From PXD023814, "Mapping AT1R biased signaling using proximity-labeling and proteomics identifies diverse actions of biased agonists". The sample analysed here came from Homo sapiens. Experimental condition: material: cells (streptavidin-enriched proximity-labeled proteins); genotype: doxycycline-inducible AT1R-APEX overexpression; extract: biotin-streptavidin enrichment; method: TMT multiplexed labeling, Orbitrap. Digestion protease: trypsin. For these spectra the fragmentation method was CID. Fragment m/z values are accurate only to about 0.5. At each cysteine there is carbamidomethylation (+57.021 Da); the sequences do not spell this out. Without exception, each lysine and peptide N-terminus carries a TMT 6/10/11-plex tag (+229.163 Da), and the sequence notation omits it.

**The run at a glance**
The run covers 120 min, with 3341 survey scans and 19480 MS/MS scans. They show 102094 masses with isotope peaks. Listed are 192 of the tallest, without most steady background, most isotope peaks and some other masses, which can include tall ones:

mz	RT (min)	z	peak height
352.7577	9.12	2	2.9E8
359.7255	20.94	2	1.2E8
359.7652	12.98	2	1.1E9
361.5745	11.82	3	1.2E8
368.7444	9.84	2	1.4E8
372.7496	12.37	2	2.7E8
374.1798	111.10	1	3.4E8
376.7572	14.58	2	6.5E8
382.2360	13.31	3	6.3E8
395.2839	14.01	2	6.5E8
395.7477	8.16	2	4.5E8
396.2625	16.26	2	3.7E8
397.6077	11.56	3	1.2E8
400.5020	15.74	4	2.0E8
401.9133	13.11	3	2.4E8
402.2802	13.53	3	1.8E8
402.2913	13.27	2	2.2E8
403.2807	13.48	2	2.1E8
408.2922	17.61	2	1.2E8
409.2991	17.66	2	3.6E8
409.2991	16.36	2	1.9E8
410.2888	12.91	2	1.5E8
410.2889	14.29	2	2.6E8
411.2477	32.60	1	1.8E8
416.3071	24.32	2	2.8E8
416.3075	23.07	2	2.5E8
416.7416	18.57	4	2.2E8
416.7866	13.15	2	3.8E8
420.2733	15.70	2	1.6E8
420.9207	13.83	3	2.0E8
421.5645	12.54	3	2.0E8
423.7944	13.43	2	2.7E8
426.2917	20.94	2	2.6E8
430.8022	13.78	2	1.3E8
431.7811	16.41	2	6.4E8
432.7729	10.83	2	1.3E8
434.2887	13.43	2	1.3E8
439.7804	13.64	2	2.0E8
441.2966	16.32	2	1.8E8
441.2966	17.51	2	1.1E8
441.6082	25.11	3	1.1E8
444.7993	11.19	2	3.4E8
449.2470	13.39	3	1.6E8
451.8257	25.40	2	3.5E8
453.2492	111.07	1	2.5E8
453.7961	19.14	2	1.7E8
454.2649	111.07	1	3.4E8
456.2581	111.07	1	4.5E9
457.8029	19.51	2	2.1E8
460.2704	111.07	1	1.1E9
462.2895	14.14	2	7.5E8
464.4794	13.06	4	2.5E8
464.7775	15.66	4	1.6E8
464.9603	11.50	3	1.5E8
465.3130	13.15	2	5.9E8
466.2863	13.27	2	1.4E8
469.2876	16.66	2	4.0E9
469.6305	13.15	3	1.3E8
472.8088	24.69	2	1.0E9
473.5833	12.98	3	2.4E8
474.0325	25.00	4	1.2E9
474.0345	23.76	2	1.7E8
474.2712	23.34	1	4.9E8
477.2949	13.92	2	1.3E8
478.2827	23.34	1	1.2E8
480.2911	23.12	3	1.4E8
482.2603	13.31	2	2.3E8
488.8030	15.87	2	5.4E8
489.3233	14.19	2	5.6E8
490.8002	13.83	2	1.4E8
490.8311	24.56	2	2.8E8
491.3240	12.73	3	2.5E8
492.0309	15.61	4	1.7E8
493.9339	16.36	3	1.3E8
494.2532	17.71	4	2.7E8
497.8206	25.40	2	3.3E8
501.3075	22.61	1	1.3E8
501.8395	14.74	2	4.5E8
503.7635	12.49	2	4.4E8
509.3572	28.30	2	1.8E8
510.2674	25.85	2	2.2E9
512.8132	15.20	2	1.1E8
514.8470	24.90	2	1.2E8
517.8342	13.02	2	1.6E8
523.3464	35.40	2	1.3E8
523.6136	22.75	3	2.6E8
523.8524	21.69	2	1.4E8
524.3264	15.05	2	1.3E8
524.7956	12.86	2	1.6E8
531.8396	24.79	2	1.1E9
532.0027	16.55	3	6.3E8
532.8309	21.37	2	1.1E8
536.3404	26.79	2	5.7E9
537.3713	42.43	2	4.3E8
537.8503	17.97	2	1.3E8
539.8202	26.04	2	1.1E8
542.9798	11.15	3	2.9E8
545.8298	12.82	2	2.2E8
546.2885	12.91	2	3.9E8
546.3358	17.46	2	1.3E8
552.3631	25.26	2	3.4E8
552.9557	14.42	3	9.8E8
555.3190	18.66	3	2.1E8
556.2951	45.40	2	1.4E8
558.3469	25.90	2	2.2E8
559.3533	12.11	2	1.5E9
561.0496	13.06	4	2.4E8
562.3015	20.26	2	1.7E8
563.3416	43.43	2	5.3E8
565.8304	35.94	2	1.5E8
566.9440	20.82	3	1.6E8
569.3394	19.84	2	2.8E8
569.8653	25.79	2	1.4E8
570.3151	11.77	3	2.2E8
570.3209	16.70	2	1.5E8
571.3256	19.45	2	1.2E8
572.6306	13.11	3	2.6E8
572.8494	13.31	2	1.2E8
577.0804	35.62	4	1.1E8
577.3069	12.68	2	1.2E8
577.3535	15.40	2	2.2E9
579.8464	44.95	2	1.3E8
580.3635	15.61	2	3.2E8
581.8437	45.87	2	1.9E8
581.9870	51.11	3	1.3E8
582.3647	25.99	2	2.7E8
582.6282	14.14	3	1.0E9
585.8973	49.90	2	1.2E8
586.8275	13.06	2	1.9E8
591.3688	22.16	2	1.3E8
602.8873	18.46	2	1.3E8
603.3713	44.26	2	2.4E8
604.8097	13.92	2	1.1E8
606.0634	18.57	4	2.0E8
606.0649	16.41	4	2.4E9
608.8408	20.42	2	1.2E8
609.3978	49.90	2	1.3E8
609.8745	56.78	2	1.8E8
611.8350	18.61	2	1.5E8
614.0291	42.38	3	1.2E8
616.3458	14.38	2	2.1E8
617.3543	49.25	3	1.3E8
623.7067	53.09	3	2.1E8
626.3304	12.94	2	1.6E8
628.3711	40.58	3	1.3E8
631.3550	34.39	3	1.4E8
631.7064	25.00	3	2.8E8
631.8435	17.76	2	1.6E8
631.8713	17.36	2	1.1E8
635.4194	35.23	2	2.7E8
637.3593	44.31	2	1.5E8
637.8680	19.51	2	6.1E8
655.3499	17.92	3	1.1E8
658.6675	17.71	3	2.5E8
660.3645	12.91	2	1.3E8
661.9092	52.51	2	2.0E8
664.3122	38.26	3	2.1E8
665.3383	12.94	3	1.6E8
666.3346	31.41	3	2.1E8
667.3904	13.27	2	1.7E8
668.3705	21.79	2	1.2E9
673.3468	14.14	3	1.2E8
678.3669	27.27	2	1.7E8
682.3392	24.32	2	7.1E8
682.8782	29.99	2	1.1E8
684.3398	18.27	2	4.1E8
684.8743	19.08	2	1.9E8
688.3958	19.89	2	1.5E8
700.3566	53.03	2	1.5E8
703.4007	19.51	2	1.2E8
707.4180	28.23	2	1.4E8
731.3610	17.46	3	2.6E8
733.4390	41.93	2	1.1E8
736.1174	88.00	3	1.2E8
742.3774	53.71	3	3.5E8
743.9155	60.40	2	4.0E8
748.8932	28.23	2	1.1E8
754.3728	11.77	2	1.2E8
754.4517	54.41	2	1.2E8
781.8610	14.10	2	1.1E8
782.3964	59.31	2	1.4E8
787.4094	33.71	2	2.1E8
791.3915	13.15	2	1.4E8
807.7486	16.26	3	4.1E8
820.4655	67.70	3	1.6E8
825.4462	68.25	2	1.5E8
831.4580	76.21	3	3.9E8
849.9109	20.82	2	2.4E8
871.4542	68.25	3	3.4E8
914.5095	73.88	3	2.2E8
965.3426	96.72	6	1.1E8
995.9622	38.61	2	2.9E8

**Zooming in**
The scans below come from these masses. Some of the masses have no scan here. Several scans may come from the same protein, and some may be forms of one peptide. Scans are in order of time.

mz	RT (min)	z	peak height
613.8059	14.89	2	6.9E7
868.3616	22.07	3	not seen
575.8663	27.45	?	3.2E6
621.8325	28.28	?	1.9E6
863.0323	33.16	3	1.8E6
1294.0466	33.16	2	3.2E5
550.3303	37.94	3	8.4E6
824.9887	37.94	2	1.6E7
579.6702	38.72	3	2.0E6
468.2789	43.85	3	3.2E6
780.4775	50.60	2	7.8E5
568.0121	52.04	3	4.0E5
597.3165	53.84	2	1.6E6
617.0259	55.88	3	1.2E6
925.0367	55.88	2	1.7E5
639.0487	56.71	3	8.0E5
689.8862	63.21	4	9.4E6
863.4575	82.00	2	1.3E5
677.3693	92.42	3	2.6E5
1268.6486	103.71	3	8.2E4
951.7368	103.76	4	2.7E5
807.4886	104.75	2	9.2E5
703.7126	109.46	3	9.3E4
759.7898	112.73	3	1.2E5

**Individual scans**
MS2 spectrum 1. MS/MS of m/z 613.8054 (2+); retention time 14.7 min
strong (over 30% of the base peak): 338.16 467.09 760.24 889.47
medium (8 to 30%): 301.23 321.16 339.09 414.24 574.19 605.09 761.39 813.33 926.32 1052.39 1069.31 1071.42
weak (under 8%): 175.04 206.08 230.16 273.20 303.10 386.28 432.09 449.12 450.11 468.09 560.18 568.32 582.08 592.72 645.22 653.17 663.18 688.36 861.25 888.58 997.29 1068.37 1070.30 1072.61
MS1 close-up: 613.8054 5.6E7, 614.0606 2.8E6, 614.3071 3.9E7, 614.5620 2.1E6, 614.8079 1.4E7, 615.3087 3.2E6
Leading candidate: ALCADEYR
Confidence in the match: almost certain
Source protein: Insulin receptor substrate 4 (IRS4, O14654)
Marked peaks:
175.04 y1
273.20 a1
301.23 b1
321.16 y2-NH3
338.16 y2
386.28 a2
414.24 b2
449.12 y3-H2O
467.09 y3
468.09 y3 iso1
574.19 b3
582.08 y4
645.22 b4
653.17 y5
760.24 b5
761.39 b5 iso1
813.33 y6
889.47 b6
926.32 y7
1052.39 b7

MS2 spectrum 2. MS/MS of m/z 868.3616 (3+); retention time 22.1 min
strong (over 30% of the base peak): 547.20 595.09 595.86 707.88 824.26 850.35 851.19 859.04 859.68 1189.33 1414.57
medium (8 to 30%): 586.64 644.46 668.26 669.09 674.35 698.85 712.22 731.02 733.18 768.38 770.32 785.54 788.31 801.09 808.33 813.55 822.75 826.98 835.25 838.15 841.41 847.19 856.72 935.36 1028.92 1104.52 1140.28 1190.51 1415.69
Leading candidate: EDQEGSGGDYM(+15.99)PMNNWGSGNGR
Confidence in the match: highly likely
Source protein: Insulin receptor substrate 4 (IRS4, O14654)
Marked peaks:
547.20 y6
595.09 y11^2
698.85 b11-H2O^2
707.88 b11^2
733.18 y7
770.32 b5-H2O
788.31 b5
847.19 y8
1028.92 b16^2
1104.52 b9
1189.33 y11
1190.51 y11 iso1
1414.57 b11
1415.69 b11 iso1

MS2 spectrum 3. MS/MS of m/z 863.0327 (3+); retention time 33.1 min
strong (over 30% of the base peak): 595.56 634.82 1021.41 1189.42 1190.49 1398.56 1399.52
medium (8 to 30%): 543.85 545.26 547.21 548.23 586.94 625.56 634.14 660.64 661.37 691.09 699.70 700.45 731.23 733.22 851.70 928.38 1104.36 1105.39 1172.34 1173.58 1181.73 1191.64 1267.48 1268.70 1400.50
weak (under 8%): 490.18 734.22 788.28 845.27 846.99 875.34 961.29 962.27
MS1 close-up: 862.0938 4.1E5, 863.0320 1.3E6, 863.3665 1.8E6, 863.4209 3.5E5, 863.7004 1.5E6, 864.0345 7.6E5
Compared with scan 2, the neutral mass is about 15.99 Da lighter. Shared peaks include scan 2's b5, b9, y6, y7, y11 and y11^2. Shifted by that mass, divided by the ion's charge: scan 2's b11 to 1398.56, b11^2 to 699.70, b16^2 to 1021.41.
Leading candidate: EDQEGSGGDYMPMNNWGSGNGR
Confidence in the match: almost certain
Source protein: Insulin receptor substrate 4 (IRS4, O14654)
Marked peaks:
490.18 y5
547.21 y6
548.23 y6 iso1
595.56 y11^2
634.14 b10^2
660.64 y12^2
699.70 b11^2
731.23 b4
733.22 y7
734.22 y7 iso1
788.28 b5
875.34 b6
961.29 y9
962.27 y9 iso1
1021.41 b16^2
1104.36 b9
1105.39 b9 iso1
1189.42 y11
1267.48 b10
1398.56 b11

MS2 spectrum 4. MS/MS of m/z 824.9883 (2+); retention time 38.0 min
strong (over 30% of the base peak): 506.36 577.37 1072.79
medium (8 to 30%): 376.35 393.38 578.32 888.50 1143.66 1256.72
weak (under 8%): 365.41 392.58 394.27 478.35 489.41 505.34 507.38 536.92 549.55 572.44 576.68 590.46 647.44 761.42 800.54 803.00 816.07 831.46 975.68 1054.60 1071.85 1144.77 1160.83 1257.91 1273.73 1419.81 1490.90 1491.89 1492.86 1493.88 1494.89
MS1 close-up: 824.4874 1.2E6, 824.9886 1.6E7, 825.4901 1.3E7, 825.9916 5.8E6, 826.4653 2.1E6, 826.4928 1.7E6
Leading candidate: YLAPSGPSGTLK
Confidence in the match: almost certain
Source protein: Fascin (FSCN1, Q16658)
Marked peaks:
376.35 y1
393.38 b1
394.27 b1 iso1
478.35 a2
489.41 y2
506.36 b2
507.38 b2 iso1
536.92 y9^2
572.44 y3-H2O
577.37 b3
578.32 b3 iso1
590.46 y3
647.44 y4
761.42 b5
800.54 b6-H2O
816.07 prec-H2O^2
831.46 y6
888.50 y7
975.68 y8
1054.60 y9-H2O
1072.79 y9
1143.66 y10
1144.77 y10 iso1
1256.72 y11
1257.91 y11 iso1
1273.73 b11

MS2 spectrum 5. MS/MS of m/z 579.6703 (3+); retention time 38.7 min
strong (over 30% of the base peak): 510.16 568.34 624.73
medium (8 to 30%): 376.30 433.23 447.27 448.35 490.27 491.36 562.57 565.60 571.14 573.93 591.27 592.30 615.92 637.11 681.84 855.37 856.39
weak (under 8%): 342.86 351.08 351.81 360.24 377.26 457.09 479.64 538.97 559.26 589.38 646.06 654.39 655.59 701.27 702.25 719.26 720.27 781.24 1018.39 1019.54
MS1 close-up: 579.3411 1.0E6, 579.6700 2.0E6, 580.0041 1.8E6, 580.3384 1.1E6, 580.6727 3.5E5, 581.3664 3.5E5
Leading candidate: PLTLSNYQTNK
Confidence in the match: almost certain
Source protein: Cystatin-B (CSTB, P04080)
Marked peaks:
360.24 y4^2
376.30 y1
377.26 y1 iso1
490.27 y2
491.36 y2 iso1
510.16 b7^2
591.27 y3
624.73 b9^2
654.39 b4
681.84 b10^2
701.27 y4-H2O
702.25 y4-NH3
719.26 y4
855.37 b6
1018.39 b7

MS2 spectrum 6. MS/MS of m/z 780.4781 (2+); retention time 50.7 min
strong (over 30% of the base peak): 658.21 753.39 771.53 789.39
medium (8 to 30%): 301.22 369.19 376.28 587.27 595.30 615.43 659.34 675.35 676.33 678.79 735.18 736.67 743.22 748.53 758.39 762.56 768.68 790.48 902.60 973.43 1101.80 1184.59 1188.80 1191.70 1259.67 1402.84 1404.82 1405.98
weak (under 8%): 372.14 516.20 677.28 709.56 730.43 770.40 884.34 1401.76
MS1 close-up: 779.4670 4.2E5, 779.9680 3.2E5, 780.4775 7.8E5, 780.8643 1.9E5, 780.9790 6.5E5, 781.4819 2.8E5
Leading candidate: AASGAAIPPLIPPR
Confidence in the match: almost certain
Source protein: Insulin receptor substrate 4 (IRS4, O14654)
Marked peaks:
301.22 b1
369.19 y3
372.14 b2
516.20 b4
587.27 b5
595.30 y5
658.21 b6
659.34 b6 iso1
675.35 y6-NH3
753.39 b7-H2O
771.53 prec-H2O^2
789.39 y7
790.48 y7 iso1
884.34 y8-H2O
902.60 y8
973.43 y9
1101.80 y11
1188.80 y12
1191.70 b11
1259.67 y13

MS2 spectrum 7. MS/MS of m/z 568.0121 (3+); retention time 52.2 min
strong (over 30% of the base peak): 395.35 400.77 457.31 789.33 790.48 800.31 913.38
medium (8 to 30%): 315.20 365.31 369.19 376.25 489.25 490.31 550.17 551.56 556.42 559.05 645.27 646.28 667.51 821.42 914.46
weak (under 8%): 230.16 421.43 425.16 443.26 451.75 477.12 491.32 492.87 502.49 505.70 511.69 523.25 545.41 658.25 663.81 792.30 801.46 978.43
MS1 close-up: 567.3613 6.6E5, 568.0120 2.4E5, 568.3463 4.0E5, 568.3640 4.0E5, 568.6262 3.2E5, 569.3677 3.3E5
Against scan 6, the neutral mass is about 142.07 Da heavier. Recurring here: that scan's y3 and y7. Moved by the same mass: scan 6's b1 to 443.26 (b3 here), b4 to 658.25 (b6 here), b6 to 800.31 (b8 here).
Leading candidate: AAAASGAAIPPLIPPR
Confidence in the match: highly likely
Source protein: Insulin receptor substrate 4 (IRS4, O14654)
Marked peaks:
365.31 b7^2
369.19 y3
395.35 y7^2
400.77 b8^2
425.16 b3-H2O
443.26 b3
451.75 y8^2
457.31 b9^2
505.70 b10^2
545.41 b11-H2O^2
551.56 y11^2
658.25 b6
667.51 b13^2
789.33 y7
790.48 y7 iso1
800.31 b8
801.46 b8 iso1
913.38 b9
914.46 b9 iso1

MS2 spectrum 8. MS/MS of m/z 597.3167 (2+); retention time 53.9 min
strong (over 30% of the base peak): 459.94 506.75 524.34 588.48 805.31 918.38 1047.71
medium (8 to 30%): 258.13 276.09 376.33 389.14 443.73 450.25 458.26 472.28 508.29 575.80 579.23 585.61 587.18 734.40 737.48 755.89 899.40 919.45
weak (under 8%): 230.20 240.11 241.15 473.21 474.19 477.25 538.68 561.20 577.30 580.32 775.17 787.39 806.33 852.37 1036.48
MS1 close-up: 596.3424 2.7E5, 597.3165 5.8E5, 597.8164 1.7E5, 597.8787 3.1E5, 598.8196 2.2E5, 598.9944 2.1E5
Leading candidate: DELFALEQ
Confidence in the match: almost certain
Source protein: Fascin (FSCN1, Q16658)
Marked peaks:
258.13 y2-H2O
276.09 y2
389.14 y3
459.94 y4
587.18 b3
588.48 prec-H2O^2
734.40 b4
787.39 b5-H2O
805.31 b5
806.33 b5 iso1
918.38 b6
919.45 b6 iso1
1047.71 b7

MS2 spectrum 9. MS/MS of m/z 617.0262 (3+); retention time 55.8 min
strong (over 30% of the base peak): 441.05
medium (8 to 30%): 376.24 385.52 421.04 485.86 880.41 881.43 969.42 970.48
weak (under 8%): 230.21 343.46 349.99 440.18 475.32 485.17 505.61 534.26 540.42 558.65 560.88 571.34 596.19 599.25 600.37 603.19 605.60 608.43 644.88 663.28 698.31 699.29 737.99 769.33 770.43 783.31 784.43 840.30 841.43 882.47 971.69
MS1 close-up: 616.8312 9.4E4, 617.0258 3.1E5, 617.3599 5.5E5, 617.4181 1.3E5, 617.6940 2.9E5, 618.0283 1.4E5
Leading candidate: ALAAAAAAEPPFYK
Confidence in the match: almost certain
Source protein: Insulin receptor substrate 4 (IRS4, O14654)
Marked peaks:
376.24 y1
385.52 b7^2
421.04 b8^2
441.05 y5^2
599.25 a5
698.31 b6
769.33 b7
783.31 y4
840.30 b8
880.41 y5
969.42 b9

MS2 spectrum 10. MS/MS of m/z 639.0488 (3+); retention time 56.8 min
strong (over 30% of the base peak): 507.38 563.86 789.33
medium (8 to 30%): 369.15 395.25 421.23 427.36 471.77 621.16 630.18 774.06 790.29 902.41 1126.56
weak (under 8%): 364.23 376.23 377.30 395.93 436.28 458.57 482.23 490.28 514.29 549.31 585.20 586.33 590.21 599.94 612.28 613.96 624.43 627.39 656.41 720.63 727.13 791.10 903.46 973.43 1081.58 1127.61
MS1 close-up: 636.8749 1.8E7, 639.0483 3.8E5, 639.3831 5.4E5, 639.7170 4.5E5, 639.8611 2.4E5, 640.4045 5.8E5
Compared with scan 7, the neutral mass is about 213.11 Da heavier. Recurring here: scan 7's y3, y7 and y7^2. Shifted by that mass, divided by the ion's charge: scan 7's b3 to 656.41 (b6 here), b7^2 to 471.77 (b10^2 here), b8^2 to 507.38 (b11^2 here), b9 to 1126.56 (b12 here), b9^2 to 563.86 (b12^2 here).
Leading candidate: AAAAAAASGAAIPPLIPPR
Confidence in the match: almost certain
Source protein: Insulin receptor substrate 4 (IRS4, O14654)
Marked peaks:
369.15 y3
395.25 y7^2
427.36 b9-H2O^2
436.28 b9^2
471.77 b10^2
482.23 y4
507.38 b11^2
514.29 b4
563.86 b12^2
585.20 b5
612.28 b13^2
630.18 y13^2
656.41 b6
727.13 b7
774.06 b16^2
789.33 y7
790.29 y7 iso1
902.41 y8
903.46 y8 iso1
973.43 y9
1126.56 b12
1127.61 b12 iso1

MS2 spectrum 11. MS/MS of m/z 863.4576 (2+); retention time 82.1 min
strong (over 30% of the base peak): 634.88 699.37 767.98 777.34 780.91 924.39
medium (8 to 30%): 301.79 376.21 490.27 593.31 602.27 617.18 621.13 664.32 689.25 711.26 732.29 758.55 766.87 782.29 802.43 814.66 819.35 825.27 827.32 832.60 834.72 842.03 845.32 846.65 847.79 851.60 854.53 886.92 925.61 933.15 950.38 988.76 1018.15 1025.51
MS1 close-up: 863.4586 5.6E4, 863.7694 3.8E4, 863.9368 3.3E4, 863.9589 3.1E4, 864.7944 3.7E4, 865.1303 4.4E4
Leading candidate: HLIALFTQDEYF
Confidence in the match: almost certain
Source protein: Insulin receptor substrate 4 (IRS4, O14654)
Marked peaks:
593.31 b3
634.88 b9^2
664.32 b4
699.37 b10^2
777.34 b5
780.91 b11^2
854.53 prec-H2O^2
924.39 b6
1025.51 b7

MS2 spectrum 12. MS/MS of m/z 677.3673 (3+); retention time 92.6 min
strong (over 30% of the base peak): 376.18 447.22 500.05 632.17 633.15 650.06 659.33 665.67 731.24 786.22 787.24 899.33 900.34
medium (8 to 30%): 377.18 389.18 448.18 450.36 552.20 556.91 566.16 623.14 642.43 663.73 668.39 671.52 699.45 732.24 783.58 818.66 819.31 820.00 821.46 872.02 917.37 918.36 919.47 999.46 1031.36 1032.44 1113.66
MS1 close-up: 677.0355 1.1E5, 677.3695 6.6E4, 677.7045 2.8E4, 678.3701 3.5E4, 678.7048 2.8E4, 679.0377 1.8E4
Leading candidate: VN(+0.98)DDIIVNWVNETLR
Confidence in the match: about even
Runners-up: VNDDIIVN(+0.98)WVNETLR, less likely
Source protein: Plastin-2 (LCP1, P13796), if the peptide is right
Marked peaks for the leading candidate:
389.18 y3
500.05 b7^2
566.16 y9^2
632.17 y5
650.06 b9^2
671.52 prec-H2O^3
731.24 y6
732.24 y6 iso1
821.46 b12^2
872.02 b13^2
900.34 b6
917.37 y7
919.47 b14-H2O^2
999.46 b7
1031.36 y8

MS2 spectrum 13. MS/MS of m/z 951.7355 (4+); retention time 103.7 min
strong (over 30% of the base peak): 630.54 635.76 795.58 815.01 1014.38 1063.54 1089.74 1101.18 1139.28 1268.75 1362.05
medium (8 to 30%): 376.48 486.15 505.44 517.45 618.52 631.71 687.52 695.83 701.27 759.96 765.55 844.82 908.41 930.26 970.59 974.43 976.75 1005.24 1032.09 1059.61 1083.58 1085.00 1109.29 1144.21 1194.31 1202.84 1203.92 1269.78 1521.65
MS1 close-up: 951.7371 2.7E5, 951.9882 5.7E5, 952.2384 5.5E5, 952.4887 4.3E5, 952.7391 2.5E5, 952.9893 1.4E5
Leading candidate: STVIGPGELWMQVDDCVVAQNMHELFLEK
Confidence in the match: almost certain
Source protein: Insulin receptor substrate 4 (IRS4, O14654)
Marked peaks:
376.48 y1
505.44 y2
517.45 b3
618.52 y3
630.54 b4
631.71 b4 iso1
687.52 b5
765.55 y4
844.82 y12^2
970.59 b8
974.43 y14^2
1083.58 b9
1144.21 b19^2
1202.84 y18^2

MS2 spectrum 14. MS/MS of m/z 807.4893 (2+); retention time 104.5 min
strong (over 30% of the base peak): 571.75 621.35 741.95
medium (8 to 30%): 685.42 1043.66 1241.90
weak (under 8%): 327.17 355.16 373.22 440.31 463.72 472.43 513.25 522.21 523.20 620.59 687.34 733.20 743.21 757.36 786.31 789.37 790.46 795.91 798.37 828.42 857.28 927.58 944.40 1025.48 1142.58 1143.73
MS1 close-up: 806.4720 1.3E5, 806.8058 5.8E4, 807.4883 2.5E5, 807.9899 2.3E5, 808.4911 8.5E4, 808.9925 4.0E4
Leading candidate: LNTEVASVVVQLL
Confidence in the match: almost certain
Source protein: Insulin receptor substrate 4 (IRS4, O14654)
Marked peaks:
373.22 y3
472.43 y4
571.75 y5
786.31 b5
798.37 prec-H2O^2
857.28 b6
1043.66 b8
1142.58 b9
1143.73 b9 iso1
1241.90 b10

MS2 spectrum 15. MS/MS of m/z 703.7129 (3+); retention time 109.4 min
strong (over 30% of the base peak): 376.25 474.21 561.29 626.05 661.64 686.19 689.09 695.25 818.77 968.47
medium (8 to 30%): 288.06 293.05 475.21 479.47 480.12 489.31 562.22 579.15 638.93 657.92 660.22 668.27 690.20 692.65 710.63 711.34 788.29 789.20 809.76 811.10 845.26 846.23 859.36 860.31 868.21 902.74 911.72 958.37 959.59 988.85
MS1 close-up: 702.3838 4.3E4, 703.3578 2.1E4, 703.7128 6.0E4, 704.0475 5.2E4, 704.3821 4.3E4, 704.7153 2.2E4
Leading candidate: FPEIELYEAVQSWLR
Confidence in the match: almost certain
Source protein: Kelch-like protein 15 (KLHL15, Q96M94)
Marked peaks:
288.06 y2
474.21 y3 or b2
561.29 y4 or b7^2
626.05 b8^2
661.64 b9^2
689.09 y5
710.63 b10^2
788.29 y6
789.20 y6 iso1
818.77 y13^2 or b12^2
845.26 b5
846.23 b5 iso1
859.36 y7
911.72 b13^2
958.37 b6
968.47 b14^2

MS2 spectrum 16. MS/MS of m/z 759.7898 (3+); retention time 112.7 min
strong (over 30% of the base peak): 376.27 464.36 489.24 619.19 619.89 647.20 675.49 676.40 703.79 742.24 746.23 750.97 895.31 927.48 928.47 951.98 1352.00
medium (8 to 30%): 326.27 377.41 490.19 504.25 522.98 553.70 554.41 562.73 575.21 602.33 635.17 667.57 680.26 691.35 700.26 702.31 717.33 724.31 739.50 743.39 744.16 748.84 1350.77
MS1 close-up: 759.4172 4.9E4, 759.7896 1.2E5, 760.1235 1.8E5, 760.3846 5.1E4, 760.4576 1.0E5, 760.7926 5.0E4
Leading candidate: AFLEGFTELLPIDLIK
Confidence in the match: highly likely
Source protein: E3 ubiquitin-protein ligase NEDD4-like (NEDD4L, Q96PU5)
Marked peaks:
376.27 y1
377.41 y1 iso1
464.36 y6^2
489.24 y2
553.70 b8-H2O^2
562.73 b8^2
602.33 y3
619.19 b9^2
700.26 y4-NH3
717.33 y4
724.31 b11^2
895.31 b14^2
927.48 y6
951.98 b15^2
1350.77 b10

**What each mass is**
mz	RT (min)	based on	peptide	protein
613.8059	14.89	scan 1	ALCADEYR	IRS4
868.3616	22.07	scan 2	EDQEGSGGDYM(+15.99)PMNNWGSGNGR	IRS4
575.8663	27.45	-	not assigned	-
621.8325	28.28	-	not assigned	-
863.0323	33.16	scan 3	EDQEGSGGDYMPMNNWGSGNGR	IRS4
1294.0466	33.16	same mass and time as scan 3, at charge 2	EDQEGSGGDYMPMNNWGSGNGR	IRS4
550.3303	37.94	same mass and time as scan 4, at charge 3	YLAPSGPSGTLK	FSCN1
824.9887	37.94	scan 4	YLAPSGPSGTLK	FSCN1
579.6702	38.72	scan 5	PLTLSNYQTNK	CSTB
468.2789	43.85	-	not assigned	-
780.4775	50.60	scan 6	AASGAAIPPLIPPR	IRS4
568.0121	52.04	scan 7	AAAASGAAIPPLIPPR	IRS4
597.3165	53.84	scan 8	DELFALEQ	FSCN1
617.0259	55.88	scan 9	ALAAAAAAEPPFYK	IRS4
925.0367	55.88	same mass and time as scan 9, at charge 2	ALAAAAAAEPPFYK	IRS4
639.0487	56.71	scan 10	AAAAAAASGAAIPPLIPPR	IRS4
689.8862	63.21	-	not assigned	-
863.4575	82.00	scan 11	HLIALFTQDEYF	IRS4
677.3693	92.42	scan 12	VN(+0.98)DDIIVNWVNETLR (only a guess)	LCP1, if the peptide is right
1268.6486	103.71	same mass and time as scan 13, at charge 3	STVIGPGELWMQVDDCVVAQNMHELFLEK	IRS4
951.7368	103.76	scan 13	STVIGPGELWMQVDDCVVAQNMHELFLEK	IRS4
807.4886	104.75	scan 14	LNTEVASVVVQLL	IRS4
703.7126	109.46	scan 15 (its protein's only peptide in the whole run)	FPEIELYEAVQSWLR	KLHL15 (rests on one peptide)
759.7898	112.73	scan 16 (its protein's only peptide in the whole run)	AFLEGFTELLPIDLIK	NEDD4L (rests on one peptide)

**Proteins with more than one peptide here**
- Scans 1, 2, 3, 6, 7, 9, 10, 11, 13 and 14: 9 peptides of Insulin receptor substrate 4 (IRS4, O14654). These scans cover residues 127-145, 166-177, 219-232, 268-280, 299-327, 330-337 and 478-499 of its 1257 residues.
- Scans 4 and 8: 2 peptides of Fascin (FSCN1, Q16658). These scans cover residues 230-241 and 251-258 of its 493 residues.